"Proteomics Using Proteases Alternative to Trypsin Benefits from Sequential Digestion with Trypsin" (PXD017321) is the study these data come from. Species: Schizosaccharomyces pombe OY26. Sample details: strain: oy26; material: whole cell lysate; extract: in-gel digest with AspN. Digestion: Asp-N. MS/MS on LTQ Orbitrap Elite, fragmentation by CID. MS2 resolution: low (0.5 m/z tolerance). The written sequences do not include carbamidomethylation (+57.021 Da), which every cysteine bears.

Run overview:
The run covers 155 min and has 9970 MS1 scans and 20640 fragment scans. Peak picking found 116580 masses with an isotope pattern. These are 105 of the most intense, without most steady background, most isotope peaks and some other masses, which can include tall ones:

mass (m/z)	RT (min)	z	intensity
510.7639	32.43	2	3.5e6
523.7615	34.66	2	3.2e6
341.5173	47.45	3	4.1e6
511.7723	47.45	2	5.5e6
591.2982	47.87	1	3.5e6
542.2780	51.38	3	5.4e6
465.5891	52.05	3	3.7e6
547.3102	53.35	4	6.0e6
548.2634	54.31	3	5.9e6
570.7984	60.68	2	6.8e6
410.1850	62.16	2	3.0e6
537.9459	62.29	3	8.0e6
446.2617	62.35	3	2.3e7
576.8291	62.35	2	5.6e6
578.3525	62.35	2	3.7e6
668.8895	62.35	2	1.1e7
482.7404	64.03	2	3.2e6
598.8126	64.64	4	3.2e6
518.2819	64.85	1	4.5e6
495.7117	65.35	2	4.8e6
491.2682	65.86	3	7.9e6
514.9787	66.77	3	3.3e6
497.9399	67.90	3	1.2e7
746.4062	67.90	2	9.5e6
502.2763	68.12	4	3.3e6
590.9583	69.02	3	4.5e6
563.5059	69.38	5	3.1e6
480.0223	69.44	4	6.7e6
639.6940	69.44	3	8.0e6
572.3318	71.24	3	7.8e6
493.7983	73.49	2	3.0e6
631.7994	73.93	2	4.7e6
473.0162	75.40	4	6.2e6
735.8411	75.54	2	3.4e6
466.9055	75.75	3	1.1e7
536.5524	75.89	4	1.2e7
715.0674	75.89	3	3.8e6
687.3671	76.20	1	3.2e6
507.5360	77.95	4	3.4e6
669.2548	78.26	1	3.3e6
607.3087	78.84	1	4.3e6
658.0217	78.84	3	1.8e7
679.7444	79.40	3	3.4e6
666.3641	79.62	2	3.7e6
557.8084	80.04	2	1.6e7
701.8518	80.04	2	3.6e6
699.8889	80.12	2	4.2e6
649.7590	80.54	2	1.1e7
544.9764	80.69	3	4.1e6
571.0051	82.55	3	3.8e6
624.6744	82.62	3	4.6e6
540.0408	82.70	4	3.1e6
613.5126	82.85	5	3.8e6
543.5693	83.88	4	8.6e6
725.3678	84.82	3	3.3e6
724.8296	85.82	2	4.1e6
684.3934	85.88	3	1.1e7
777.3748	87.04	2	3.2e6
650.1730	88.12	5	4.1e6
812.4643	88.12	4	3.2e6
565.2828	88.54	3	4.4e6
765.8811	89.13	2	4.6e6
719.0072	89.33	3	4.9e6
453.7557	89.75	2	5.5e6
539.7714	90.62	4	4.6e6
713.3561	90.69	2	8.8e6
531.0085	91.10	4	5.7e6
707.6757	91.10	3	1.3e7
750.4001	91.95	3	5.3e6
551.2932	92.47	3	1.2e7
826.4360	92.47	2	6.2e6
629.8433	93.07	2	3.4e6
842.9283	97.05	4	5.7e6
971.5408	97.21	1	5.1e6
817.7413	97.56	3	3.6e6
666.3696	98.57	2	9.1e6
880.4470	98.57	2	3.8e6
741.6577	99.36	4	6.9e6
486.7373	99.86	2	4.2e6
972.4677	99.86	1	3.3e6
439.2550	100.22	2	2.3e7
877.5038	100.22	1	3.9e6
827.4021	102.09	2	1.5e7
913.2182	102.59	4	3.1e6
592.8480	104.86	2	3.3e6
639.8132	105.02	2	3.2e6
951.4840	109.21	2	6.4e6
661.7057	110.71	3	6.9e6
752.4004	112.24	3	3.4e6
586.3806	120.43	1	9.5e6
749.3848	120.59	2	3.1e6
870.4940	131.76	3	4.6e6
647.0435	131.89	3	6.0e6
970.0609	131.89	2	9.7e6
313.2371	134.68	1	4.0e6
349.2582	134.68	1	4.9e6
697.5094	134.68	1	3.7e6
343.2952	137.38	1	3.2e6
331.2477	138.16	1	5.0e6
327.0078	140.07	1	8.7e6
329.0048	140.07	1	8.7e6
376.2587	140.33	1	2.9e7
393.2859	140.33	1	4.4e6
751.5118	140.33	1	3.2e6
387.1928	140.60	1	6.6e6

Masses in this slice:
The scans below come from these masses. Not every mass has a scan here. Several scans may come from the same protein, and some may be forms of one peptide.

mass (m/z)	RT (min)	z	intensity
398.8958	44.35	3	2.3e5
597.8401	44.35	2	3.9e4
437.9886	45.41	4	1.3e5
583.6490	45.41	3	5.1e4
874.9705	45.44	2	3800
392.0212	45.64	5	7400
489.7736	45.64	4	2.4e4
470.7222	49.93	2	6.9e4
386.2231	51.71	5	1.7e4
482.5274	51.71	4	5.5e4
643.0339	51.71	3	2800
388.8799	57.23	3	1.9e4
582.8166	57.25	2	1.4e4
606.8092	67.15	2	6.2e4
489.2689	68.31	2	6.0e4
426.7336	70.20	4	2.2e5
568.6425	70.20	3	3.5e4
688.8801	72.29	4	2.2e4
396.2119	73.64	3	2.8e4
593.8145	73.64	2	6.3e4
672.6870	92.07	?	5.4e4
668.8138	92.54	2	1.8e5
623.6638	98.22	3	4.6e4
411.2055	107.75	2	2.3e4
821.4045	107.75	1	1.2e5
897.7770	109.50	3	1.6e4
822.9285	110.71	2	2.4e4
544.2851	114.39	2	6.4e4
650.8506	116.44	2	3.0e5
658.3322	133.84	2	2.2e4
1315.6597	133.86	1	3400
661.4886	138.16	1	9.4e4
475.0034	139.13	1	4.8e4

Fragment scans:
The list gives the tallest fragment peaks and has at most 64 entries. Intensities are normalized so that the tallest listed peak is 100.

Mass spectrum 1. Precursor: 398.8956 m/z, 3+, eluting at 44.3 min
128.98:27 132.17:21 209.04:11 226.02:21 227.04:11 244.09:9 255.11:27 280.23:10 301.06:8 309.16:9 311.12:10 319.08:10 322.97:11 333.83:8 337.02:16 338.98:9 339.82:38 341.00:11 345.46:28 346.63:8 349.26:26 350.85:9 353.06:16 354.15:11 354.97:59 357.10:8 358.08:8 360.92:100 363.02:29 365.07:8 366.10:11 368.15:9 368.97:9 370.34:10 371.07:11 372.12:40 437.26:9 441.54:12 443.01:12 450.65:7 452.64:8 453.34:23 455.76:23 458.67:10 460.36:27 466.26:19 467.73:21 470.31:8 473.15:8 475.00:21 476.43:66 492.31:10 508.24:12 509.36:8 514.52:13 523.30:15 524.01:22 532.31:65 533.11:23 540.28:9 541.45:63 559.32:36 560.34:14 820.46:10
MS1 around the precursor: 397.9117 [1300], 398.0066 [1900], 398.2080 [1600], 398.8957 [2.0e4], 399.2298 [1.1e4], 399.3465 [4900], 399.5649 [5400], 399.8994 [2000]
Putative IDs:
  DKYTKVKAEL - 0.99
Ion assignments: y1+ (132.17) | y4+ (460.36) | y5+ (559.32) | y5++ (280.23) | y8++ (476.43) | y9++ (540.28) | y9+++ (360.92) | b2+ (244.09) | b4+ (508.24) | b9++ (532.31) | y5+ iso1 (560.34)

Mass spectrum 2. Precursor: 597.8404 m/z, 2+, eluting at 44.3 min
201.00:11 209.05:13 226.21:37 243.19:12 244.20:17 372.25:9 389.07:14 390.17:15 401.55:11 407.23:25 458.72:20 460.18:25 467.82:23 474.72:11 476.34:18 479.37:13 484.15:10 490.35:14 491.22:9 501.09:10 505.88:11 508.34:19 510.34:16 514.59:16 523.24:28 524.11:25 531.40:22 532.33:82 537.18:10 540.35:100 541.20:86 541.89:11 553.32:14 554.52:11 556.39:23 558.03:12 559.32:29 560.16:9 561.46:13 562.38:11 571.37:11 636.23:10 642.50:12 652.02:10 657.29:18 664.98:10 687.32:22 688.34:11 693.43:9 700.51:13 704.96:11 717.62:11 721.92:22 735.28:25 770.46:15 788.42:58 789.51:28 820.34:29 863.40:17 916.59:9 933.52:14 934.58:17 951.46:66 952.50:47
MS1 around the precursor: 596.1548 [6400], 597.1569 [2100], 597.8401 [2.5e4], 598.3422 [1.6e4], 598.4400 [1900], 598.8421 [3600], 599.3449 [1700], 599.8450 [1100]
The same neutral mass as scan 1, at another charge and at about the same time. The peaks in common include that scan's b9++, y4+, y5+, y8++ and y9++.
Putative IDs:
  DKYTKVKAEL - 0.99
Ion assignments: y4+ (460.18) | y5+ (559.32) | y6+ (687.32) | y7+ (788.42) | y8+ (951.46) | y8++ (476.34) | y9++ (540.35) | b3+ (407.23) | b5+ (636.23) | b6+ (735.28) | b7+ (863.40) | b9++ (532.33) | b3-H2O+ (389.07) | b3-NH3+ (390.17) | y5+ iso1 (560.16) | y6+ iso1 (688.34) | y7+ iso1 (789.51) | y8+ iso1 (952.50)

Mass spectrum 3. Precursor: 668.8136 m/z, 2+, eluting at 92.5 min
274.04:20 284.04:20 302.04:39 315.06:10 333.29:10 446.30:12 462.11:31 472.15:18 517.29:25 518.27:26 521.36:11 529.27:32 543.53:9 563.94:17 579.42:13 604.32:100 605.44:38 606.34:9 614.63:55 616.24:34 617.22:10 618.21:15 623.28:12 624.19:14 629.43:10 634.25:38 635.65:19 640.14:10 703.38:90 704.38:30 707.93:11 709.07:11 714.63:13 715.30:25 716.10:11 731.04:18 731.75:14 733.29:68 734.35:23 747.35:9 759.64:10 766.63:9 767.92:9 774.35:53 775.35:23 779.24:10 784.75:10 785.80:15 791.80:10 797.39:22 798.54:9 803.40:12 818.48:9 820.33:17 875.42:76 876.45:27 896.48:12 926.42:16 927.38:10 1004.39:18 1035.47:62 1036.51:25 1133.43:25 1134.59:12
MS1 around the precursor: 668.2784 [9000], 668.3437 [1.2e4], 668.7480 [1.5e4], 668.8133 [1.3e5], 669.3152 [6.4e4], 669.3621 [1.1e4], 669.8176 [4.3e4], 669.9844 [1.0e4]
Putative IDs:
  DWCTAVSALEKG - 0.99
Ion assignments: y3+ (333.29) | y4+ (446.30) | y5+ (517.29) | y6+ (604.32) | y7+ (703.38) | y8+ (774.35) | y9+ (875.42) | y10+ (1035.47) | y10++ (518.27) | b2+ (302.04) | b3+ (462.11) | b5+ (634.25) | b6+ (733.29) | b7+ (820.33) | b9+ (1004.39) | b10+ (1133.43) | b2-H2O+ (284.04) | b5-H2O+ (616.24) | b6-H2O+ (715.30) | a2+ (274.04) | y6+ iso1 (605.44) | b5-H2O+ iso1 (617.22) | y7+ iso1 (704.38) | b6-H2O+ iso1 (716.10) | b6+ iso1 (734.35) | y8+ iso1 (775.35) | y9+ iso1 (876.45) | y10+ iso1 (1036.51) | b10+ iso1 (1134.59)

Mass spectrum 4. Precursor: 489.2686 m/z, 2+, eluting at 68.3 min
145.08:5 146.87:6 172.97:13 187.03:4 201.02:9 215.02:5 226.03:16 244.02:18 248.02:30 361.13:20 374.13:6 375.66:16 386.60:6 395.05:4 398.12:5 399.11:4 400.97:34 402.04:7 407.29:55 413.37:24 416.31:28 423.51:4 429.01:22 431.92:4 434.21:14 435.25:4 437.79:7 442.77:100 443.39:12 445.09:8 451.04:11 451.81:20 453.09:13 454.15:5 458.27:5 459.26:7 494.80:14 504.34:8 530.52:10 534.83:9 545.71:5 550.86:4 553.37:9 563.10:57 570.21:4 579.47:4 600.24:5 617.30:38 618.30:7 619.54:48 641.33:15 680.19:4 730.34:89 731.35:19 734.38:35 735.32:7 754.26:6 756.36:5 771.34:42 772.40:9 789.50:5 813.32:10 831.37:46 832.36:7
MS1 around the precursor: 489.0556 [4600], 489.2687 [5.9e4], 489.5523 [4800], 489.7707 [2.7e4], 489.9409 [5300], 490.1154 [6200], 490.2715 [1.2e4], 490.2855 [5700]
Putative IDs:
  DKPYLITAG - 0.95
Ion assignments: y2+ (146.87) | y3+ (248.02) | y4+ (361.13) | y7+ (734.38) | b2+ (244.02) | b5+ (617.30) | b6+ (730.34) | b7+ (831.37) | b7++ (416.31) | b8++ (451.81) | b2-H2O+ (226.03) | b5-NH3+ (600.24) | b7-H2O+ (813.32) | b5+ iso1 (618.30) | b6+ iso1 (731.35) | y7+ iso1 (735.32) | b7+ iso1 (832.36)

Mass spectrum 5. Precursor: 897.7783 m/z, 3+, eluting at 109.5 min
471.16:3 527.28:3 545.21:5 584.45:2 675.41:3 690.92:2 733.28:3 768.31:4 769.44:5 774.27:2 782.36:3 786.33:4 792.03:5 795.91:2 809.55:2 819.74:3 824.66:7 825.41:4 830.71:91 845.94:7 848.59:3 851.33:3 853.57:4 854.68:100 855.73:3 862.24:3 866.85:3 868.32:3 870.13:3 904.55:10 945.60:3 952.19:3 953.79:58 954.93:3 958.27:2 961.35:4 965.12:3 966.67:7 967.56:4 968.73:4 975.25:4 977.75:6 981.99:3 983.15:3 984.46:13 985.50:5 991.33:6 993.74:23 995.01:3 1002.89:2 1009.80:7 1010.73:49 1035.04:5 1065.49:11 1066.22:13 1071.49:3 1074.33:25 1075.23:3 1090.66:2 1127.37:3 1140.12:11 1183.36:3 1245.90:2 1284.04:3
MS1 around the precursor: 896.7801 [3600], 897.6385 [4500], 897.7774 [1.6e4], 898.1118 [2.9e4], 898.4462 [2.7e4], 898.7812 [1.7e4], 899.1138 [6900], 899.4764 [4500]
Putative IDs:
  DSPNMQLVVPNNFQQMFIHHPVV - 0.60
  anything else - 0.40
Ion assignments: y14++ (854.68) | y16++ (953.79) | y18++ (1074.33) | y21+++ (830.71) | b5+ (545.21) | b7+ (786.33) | b9+ (984.46) | b7-H2O+ (768.31) | y18-NH3++ or y18-H2O++ (1065.49) | b9+ iso1 (985.50)

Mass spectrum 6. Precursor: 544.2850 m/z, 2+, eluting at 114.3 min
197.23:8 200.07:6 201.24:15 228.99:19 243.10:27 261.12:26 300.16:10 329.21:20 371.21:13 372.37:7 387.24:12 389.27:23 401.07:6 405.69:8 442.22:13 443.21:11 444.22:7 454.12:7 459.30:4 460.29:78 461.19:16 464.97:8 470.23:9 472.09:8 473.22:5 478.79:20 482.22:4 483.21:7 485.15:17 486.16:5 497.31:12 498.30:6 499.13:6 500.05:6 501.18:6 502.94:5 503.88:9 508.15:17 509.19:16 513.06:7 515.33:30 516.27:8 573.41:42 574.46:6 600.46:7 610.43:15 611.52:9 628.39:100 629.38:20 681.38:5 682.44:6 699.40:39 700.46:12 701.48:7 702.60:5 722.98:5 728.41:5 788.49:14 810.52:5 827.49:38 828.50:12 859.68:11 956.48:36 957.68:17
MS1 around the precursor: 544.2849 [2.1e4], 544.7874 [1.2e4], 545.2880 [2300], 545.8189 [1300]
Putative IDs:
  DIASQIAQEL - 0.99
Ion assignments: y2+ (261.12) | y3+ (389.27) | y4+ (460.29) | y5+ (573.41) | y7+ (788.49) | b3+ (300.16) | b4+ (387.24) | b5+ (515.33) | b6+ (628.39) | b7+ (699.40) | b8+ (827.49) | b9+ (956.48) | y2-H2O+ (243.10) | y3-H2O+ (371.21) | y4-H2O+ (442.22) | b5-H2O+ (497.31) | b6-H2O+ (610.43) | b7-H2O+ (681.38) | b7-NH3+ (682.44) | b8-NH3+ (810.52) | a2+ (201.24) | a6+ (600.46) | y4+ iso1 (461.19) | b5+ iso1 (516.27) | y5+ iso1 (574.46) | b6+ iso1 (629.38) | b7+ iso1 (700.46) | b8+ iso1 (828.50)

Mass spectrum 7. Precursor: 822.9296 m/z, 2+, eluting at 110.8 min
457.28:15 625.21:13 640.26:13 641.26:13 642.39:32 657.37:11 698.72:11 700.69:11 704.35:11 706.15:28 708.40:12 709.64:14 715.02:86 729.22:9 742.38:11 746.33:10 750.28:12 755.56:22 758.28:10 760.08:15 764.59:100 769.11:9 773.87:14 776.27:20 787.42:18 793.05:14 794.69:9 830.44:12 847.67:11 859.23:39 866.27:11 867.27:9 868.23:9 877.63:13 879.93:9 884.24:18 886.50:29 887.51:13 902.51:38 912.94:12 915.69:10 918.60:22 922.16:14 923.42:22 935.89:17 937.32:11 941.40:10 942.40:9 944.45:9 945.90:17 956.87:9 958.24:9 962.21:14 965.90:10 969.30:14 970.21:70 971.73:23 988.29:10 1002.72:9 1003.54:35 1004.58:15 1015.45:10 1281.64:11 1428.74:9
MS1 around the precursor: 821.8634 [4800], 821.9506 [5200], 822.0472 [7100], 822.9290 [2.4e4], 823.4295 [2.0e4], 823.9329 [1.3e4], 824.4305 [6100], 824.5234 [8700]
Putative IDs:
  DGNILEPGKDLEFVV - 0.25
  anything else - 0.75
Ion assignments: y9+ (1003.54) | b6+ (642.39) | b12+ (1281.64) | b13+ (1428.74) | b13++ (715.02) | b14++ (764.59) | b6-NH3+ (625.21) | y9+ iso1 (1004.58)

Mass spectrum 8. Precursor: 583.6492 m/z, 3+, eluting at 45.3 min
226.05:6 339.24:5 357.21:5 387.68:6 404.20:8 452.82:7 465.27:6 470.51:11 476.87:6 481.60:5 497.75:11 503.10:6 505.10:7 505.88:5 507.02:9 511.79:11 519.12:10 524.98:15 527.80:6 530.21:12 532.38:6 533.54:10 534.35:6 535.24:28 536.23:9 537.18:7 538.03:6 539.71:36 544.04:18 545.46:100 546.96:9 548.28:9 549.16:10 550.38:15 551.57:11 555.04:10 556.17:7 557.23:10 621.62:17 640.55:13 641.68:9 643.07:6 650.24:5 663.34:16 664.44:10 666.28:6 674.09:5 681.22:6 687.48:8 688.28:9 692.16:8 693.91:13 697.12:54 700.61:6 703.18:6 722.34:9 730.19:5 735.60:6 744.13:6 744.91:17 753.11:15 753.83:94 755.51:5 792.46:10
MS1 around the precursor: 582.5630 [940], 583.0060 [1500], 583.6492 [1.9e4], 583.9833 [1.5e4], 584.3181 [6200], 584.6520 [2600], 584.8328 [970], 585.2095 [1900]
Putative IDs:
  DKLLRETTEKMRQT - 0.99
Ion assignments: y3+ (404.20) | y4+ (535.24) | y5+ (663.34) | y6+ (792.46) | y8++ (497.75) | y10++ (640.55) | y11++ (697.12) | y12++ (753.83) | y13+++ (545.46) | b3+ (357.21) | b6+ (755.51) | b3-H2O+ (339.24) | b8-H2O++ or b4+ (470.51) | b9++ or b13+++ (544.04) | y4+ iso1 (536.23)

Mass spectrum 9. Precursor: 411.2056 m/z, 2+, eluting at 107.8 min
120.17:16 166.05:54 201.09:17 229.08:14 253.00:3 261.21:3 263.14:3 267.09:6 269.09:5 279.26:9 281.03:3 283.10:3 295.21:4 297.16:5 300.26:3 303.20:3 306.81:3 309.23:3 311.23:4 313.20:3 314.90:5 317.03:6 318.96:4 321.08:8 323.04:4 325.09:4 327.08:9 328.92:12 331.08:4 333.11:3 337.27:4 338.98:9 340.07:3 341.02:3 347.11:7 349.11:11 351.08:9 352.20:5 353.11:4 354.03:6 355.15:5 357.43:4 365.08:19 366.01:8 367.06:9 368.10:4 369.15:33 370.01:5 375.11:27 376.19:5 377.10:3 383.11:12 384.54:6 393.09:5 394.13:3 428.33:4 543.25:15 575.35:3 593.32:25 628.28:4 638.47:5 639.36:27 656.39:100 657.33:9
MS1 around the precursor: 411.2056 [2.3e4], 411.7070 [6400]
Putative IDs:
  DIANELF - 0.95
Ion assignments: y1+ (166.05) | y2+ (279.26) | y5+ (593.32) | b2+ (229.08) | b3+ (300.26) | b5+ (543.25) | b6+ (656.39) | y2-H2O+ (261.21) | y5-H2O+ (575.35) | b6-NH3+ (639.36) | a2+ (201.09) | imm. F (120.17) | b6+ iso1 (657.33)

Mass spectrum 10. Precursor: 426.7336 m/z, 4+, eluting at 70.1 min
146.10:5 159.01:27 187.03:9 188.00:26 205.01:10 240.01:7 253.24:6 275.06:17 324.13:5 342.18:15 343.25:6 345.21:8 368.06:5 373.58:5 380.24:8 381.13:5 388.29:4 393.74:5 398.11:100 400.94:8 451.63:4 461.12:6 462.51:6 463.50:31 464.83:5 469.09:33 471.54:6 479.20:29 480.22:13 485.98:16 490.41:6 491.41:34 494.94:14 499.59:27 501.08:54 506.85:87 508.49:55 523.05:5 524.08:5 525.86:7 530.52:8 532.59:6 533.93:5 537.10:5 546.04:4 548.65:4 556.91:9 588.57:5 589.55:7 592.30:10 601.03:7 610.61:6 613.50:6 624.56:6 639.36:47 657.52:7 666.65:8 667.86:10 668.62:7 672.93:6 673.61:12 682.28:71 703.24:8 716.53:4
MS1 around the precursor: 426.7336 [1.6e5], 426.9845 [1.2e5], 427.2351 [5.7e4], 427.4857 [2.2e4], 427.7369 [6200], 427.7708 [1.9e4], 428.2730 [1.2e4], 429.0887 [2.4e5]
Putative IDs:
  DALKFRLNGPIHHW - 0.99
Ion assignments: y1+ (205.01) | y2+ (342.18) | y3+ (479.20) | y4+ (592.30) | y5++ (345.21) | y11++ (703.24) | y11+++ (469.09) | y12+++ (506.85) | y13+++ (530.52) | b2+ (187.03) | b9++ (508.49) | b10++ (556.91) | b11++ (613.50) | b12++ (682.28) | y2-H2O+ (324.13) | imm. W (159.01) | y3+ iso1 (480.22)

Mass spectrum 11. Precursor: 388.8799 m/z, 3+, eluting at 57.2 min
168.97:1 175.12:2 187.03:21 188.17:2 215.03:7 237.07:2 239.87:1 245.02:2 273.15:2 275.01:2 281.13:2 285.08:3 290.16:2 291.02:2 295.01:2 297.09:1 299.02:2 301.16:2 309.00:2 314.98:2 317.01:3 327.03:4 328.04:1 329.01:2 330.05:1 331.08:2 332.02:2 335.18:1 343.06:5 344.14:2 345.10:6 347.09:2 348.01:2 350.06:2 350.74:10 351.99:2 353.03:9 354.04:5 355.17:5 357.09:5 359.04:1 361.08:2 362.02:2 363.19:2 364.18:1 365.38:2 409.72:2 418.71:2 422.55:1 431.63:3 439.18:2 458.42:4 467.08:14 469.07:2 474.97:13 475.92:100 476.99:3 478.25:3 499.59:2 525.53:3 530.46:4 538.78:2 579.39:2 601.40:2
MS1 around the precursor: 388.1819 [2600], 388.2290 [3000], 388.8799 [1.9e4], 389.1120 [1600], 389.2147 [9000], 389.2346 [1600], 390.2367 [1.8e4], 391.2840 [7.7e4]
Putative IDs:
  DVNEKTIKFA - 0.99
Ion assignments: y2+ (237.07) | y4+ (478.25) | y5+ (579.39) | y7++ (418.71) | y8++ (475.92) | y9+++ (350.74) | b2+ (215.03) | b3+ (329.01) | a2+ (187.03) | y8-H2O++ or y8-NH3++ (467.08)

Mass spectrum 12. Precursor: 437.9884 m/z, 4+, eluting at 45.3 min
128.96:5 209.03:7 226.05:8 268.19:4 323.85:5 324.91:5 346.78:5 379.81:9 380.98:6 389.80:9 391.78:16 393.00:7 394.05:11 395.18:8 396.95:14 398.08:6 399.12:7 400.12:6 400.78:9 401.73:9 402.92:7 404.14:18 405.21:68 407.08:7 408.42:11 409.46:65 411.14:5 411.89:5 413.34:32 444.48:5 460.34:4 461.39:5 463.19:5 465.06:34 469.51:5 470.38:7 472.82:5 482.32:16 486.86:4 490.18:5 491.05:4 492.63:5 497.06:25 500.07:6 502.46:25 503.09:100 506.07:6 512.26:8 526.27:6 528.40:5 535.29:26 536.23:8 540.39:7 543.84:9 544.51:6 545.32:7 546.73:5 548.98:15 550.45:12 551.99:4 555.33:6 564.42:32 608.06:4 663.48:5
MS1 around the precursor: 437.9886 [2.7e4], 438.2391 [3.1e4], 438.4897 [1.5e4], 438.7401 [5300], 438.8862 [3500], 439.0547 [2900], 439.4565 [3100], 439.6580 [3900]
The same neutral mass as scan 8, at another charge and at about the same time. The peaks in common include scan 8's y3+, y4+ and y5+.
Putative IDs:
  DKLLRETTEKMRQT - 0.99
Ion assignments: y3+ (404.14) | y4+ (535.29) | y5+ (663.48) | y6++ (396.95) | y11+++ (465.06) | y12+++ (503.09) | b9++ (543.84) | y4+ iso1 (536.23)

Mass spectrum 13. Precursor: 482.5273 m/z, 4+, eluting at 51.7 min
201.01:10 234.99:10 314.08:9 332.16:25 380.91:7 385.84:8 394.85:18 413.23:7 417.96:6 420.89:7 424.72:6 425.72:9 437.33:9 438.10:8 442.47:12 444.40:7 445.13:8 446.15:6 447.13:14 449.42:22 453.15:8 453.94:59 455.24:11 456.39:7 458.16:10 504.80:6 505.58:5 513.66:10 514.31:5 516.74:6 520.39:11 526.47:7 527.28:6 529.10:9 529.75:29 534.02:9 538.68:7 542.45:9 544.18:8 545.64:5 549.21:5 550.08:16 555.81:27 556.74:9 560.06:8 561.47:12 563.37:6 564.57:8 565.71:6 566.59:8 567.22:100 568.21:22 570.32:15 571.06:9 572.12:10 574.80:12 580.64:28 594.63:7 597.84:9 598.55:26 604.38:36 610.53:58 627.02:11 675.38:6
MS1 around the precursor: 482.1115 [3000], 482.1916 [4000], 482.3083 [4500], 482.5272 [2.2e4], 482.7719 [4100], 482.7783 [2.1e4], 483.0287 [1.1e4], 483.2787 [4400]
Putative IDs:
  DFQRKLLSHTERVKAV - 0.99
Ion assignments: y10++ (570.32) | y11++ (627.02) | b5+ (675.38) | b6++ (394.85) | b9++ (563.37) | b15+++ (604.38)

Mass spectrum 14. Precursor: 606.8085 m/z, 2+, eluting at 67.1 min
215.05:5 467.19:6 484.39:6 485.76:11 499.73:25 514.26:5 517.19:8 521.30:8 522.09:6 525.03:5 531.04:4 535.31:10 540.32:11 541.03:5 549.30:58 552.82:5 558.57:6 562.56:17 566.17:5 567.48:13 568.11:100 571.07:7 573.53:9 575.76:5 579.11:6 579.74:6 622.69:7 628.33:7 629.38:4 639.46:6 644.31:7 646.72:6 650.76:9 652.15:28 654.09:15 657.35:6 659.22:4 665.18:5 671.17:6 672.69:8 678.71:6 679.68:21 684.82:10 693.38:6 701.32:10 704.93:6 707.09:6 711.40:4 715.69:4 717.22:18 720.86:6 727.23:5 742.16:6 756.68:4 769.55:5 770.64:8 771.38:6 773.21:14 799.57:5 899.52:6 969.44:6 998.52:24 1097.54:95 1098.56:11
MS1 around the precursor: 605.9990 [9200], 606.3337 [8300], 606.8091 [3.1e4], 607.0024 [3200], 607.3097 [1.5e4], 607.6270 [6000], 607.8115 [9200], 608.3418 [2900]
Putative IDs:
  DDVNPTKEVVP - 0.99
Ion assignments: y2+ (215.05) | y6+ (672.69) | y7+ (769.55) | b8+ (899.52) | b9+ (998.52) | b9++ (499.73) | y10-H2O++ or b10-H2O++ (540.32) | y10++ or b10++ (549.30) | y10+ or b10+ (1097.54)

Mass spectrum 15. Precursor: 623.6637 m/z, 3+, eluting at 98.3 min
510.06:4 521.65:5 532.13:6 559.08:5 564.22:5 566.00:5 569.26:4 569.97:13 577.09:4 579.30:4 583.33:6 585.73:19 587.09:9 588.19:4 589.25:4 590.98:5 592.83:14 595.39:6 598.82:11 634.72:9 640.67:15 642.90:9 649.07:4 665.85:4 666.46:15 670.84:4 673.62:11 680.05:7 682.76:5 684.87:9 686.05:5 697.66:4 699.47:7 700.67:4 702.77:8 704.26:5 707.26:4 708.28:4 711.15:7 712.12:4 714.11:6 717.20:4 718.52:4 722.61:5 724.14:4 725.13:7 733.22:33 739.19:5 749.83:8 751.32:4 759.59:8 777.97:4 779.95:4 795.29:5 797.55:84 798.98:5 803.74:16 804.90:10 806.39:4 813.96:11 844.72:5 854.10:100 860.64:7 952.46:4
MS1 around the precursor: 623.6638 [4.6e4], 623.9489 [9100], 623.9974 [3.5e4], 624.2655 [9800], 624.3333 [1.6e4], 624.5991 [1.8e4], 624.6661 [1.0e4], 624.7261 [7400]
Putative IDs:
  DFLSRLGYKEAALELSG - 0.95
Ion assignments: b8+ (952.46) | b11++ (640.67) | b13++ (733.22) | b14++ (797.55) | b15++ (854.10) | b16+++ (598.82)

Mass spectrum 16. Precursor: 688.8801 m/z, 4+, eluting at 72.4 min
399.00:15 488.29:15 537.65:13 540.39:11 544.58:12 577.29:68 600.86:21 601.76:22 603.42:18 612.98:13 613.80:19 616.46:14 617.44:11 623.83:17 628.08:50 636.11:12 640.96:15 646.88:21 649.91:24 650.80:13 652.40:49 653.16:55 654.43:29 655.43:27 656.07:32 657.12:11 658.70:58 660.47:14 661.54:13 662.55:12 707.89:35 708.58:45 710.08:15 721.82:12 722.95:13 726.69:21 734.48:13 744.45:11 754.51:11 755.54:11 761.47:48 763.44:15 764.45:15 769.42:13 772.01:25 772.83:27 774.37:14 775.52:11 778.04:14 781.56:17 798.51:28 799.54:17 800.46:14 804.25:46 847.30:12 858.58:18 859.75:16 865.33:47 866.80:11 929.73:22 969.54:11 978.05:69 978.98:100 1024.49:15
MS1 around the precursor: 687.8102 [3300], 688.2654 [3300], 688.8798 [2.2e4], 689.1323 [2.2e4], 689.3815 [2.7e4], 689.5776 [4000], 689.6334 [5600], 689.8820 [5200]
Putative IDs:
  DEVKNVLPEWKVDLTKNQKERIA - 0.99
Ion assignments: y4+ (488.29) | y5+ (616.46) | y6+ (744.45) | y7+ (858.58) | y11++ (658.70) | y12++ (707.89) | y13++ (772.01) | y14++ (865.33) | y14+++ (577.29) | y15++ (929.73) | y16++ (978.05) | y16+++ (652.40) | y19+++ (761.47) | b7+ (798.51) | b9+ (1024.49) | b7+ iso1 (799.54)

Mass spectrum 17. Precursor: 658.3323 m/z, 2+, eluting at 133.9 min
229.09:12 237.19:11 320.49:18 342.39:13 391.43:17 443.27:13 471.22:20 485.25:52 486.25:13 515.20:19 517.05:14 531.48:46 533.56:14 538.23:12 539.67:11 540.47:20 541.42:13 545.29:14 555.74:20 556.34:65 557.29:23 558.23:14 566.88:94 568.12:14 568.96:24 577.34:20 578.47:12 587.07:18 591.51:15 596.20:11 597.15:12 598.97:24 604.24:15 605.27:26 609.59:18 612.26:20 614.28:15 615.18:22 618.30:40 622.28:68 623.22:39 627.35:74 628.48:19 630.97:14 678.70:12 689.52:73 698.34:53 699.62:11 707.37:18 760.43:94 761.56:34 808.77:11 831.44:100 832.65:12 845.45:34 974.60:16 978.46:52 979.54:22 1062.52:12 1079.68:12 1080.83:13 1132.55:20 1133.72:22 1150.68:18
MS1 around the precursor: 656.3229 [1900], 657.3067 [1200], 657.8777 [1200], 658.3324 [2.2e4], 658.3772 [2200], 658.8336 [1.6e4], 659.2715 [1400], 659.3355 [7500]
Putative IDs:
  DLIEFAAAFTAF - 0.99
Ion assignments: y2+ (237.19) | y4+ (485.25) | y5+ (556.34) | y6+ (627.35) | y7+ (698.34) | y8+ (845.45) | y9+ (974.60) | b2+ (229.09) | b4+ (471.22) | b5+ (618.30) | b7+ (760.43) | b8+ (831.44) | b9+ (978.46) | b10+ (1079.68) | b11+ (1150.68) | b11-H2O+ (1132.55) | a4+ (443.27) | y4+ iso1 (486.25) | y5+ iso1 (557.29) | y6+ iso1 (628.48) | b7+ iso1 (761.56) | b9+ iso1 (979.54)

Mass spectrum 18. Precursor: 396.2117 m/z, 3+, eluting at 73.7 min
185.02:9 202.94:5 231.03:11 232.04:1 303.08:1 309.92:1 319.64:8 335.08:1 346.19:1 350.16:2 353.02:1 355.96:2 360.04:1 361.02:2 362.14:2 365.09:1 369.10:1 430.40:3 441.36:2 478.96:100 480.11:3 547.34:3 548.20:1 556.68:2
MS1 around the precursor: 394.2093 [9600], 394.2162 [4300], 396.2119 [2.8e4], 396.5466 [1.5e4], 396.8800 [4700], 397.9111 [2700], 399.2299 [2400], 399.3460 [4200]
Putative IDs:
  DDPLKWRSLG - 0.99
Ion assignments: y7++ (430.40) | y8++ (478.96) | y8+++ (319.64) | b2+ (231.03) | b9++ (556.68) | b9-H2O++ (547.34) | a2+ (202.94)

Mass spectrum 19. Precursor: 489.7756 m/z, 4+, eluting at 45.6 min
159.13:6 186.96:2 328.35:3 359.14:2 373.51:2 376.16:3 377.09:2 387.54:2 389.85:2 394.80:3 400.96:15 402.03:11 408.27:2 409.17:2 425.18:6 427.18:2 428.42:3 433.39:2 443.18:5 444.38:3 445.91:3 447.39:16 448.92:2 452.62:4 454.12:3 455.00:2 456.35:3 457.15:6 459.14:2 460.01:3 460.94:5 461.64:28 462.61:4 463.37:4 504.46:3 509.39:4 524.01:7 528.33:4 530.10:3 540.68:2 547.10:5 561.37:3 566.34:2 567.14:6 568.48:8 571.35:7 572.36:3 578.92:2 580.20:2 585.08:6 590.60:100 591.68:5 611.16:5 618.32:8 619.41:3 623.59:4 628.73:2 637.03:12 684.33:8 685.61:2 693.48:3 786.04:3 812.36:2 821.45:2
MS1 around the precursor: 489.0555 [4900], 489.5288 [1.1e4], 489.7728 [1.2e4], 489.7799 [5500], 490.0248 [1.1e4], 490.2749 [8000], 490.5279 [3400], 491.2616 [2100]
Putative IDs:
  DRSIVIHKNFKESNRL - 0.99
Ion assignments: y5+ (618.32) | y7++ (447.39) | y9++ (568.48) | y10++ (637.03) | y11++ (693.48) | b3+ (359.14) | b5+ (571.35) | b6+ (684.33) | b5+ iso1 (572.36) | y5+ iso1 (619.41)

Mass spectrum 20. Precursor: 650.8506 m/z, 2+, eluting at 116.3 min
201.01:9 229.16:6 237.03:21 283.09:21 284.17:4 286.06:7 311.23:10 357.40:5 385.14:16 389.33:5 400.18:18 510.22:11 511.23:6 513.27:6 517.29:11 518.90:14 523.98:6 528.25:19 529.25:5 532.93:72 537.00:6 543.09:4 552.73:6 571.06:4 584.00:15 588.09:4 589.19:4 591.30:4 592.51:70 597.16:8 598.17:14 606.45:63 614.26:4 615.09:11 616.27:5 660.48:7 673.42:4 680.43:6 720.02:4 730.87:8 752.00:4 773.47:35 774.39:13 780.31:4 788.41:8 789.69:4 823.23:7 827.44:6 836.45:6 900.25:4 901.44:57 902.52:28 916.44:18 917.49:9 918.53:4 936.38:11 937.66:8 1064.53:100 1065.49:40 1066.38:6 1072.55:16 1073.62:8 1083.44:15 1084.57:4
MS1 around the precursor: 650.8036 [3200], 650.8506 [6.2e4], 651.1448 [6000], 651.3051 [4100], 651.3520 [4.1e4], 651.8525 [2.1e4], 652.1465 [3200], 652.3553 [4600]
Putative IDs:
  DIGVKFLQYFA - 0.99
Ion assignments: y2+ (237.03) | y3+ (400.18) | y4+ (528.25) | y6+ (788.41) | y7+ (916.44) | y9+ (1072.55) | b2+ (229.16) | b3+ (286.06) | b4+ (385.14) | b5+ (513.27) | b6+ (660.48) | b7+ (773.47) | b8+ (901.44) | b9+ (1064.53) | b9++ (532.93) | b10++ (606.45) | y4-H2O+ (510.22) | a2+ (201.01) | y4+ iso1 (529.25) | b7+ iso1 (774.39) | b8+ iso1 (902.52) | y7+ iso1 (917.49) | b9+ iso1 (1065.49) | y9+ iso1 (1073.62)

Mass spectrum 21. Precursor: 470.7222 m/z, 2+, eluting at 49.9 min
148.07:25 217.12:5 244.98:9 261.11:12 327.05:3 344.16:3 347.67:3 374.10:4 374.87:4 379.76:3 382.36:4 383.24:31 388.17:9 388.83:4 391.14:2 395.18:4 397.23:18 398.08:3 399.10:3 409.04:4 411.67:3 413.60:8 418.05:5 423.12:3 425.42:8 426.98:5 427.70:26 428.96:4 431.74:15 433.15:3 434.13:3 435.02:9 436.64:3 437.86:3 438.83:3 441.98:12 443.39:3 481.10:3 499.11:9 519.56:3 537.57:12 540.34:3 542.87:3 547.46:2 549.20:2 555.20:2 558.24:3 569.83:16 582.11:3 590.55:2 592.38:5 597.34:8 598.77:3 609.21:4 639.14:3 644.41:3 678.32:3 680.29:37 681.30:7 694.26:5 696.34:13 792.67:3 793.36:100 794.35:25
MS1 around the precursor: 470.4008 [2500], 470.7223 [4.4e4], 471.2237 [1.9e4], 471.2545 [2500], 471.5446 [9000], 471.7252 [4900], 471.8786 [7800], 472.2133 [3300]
Putative IDs:
  DEVHQALE - 0.99
Ion assignments: y1+ (148.07) | y2+ (261.11) | y5+ (597.34) | y6+ (696.34) | b2+ (244.98) | b3+ (344.16) | b4+ (481.10) | b5+ (609.21) | b6+ (680.29) | b7+ (793.36) | b7++ (397.23) | y6-H2O+ (678.32) | a2+ (217.12) | b6+ iso1 (681.30) | b7+ iso1 (794.35)

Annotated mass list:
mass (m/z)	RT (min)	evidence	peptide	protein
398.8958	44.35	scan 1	DKYTKVKAEL	cdc8
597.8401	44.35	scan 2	DKYTKVKAEL	cdc8
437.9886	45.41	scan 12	DKLLRETTEKMRQT	cdc8
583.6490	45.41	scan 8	DKLLRETTEKMRQT	cdc8
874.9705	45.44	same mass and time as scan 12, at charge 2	DKLLRETTEKMRQT	cdc8
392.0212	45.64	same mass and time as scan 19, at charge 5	DRSIVIHKNFKESNRL	sec27
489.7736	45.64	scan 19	DRSIVIHKNFKESNRL	sec27
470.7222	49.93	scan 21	DEVHQALE	cdc8
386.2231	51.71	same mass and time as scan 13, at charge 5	DFQRKLLSHTERVKAV	sec27
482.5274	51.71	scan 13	DFQRKLLSHTERVKAV	sec27
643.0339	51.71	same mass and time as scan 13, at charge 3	DFQRKLLSHTERVKAV	sec27
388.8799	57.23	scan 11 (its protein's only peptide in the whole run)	DVNEKTIKFA	swi6 (rests on one peptide)
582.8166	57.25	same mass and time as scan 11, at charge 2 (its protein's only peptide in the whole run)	DVNEKTIKFA	swi6 (rests on one peptide)
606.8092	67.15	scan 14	DDVNPTKEVVP	SPAPB24D3.07c
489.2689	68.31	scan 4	DKPYLITAG	sec27
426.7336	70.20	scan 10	DALKFRLNGPIHHW	SPAPB24D3.07c
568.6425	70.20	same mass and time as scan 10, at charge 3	DALKFRLNGPIHHW	SPAPB24D3.07c
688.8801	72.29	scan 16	DEVKNVLPEWKVDLTKNQKERIA	sec27
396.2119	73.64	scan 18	DDPLKWRSLG	sec27
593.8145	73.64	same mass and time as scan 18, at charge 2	DDPLKWRSLG	sec27
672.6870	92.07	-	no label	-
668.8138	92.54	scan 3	DWCTAVSALEKG	SPAPB24D3.07c
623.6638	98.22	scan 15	DFLSRLGYKEAALELSG	sec27
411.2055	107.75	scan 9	DIANELF	SPAPB24D3.07c
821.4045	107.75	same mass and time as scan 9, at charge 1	DIANELF	SPAPB24D3.07c
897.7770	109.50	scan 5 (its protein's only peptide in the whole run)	DSPNMQLVVPNNFQQMFIHHPVV (uncertain)	slt1, if the peptide is right (rests on one peptide)
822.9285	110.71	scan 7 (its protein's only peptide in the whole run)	DGNILEPGKDLEFVV (only a guess)	rpa43, if the peptide is right (rests on one peptide)
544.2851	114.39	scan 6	DIASQIAQEL	sec27
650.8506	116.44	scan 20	DIGVKFLQYFA	SPAPB24D3.07c
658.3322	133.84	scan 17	DLIEFAAAFTAF	SPAPB24D3.07c
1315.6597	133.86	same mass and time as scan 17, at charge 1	DLIEFAAAFTAF	SPAPB24D3.07c
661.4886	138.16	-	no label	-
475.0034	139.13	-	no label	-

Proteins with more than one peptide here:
- Scans 1, 2, 8, 12 and 21: 3 peptides of Tropomyosin (cdc8, Q02088). These scans cover residues 99-112 and 142-159 of its 161 residues.
- Scans 3, 9, 10, 14, 17 and 20: 6 peptides of Uncharacterized protein PB24D3.07c (SPAPB24D3.07c, Q9C0Y7). These scans cover residues 71-91, 113-147 and 290-300 of its 300 residues.
- Scans 4, 6, 13, 15, 16, 18 and 19: 7 peptides of Probable coatomer subunit beta' (sec27, O42937). These scans cover residues 5-20, 197-205, 409-424, 623-639, 655-674 and 764-786 of its 796 residues.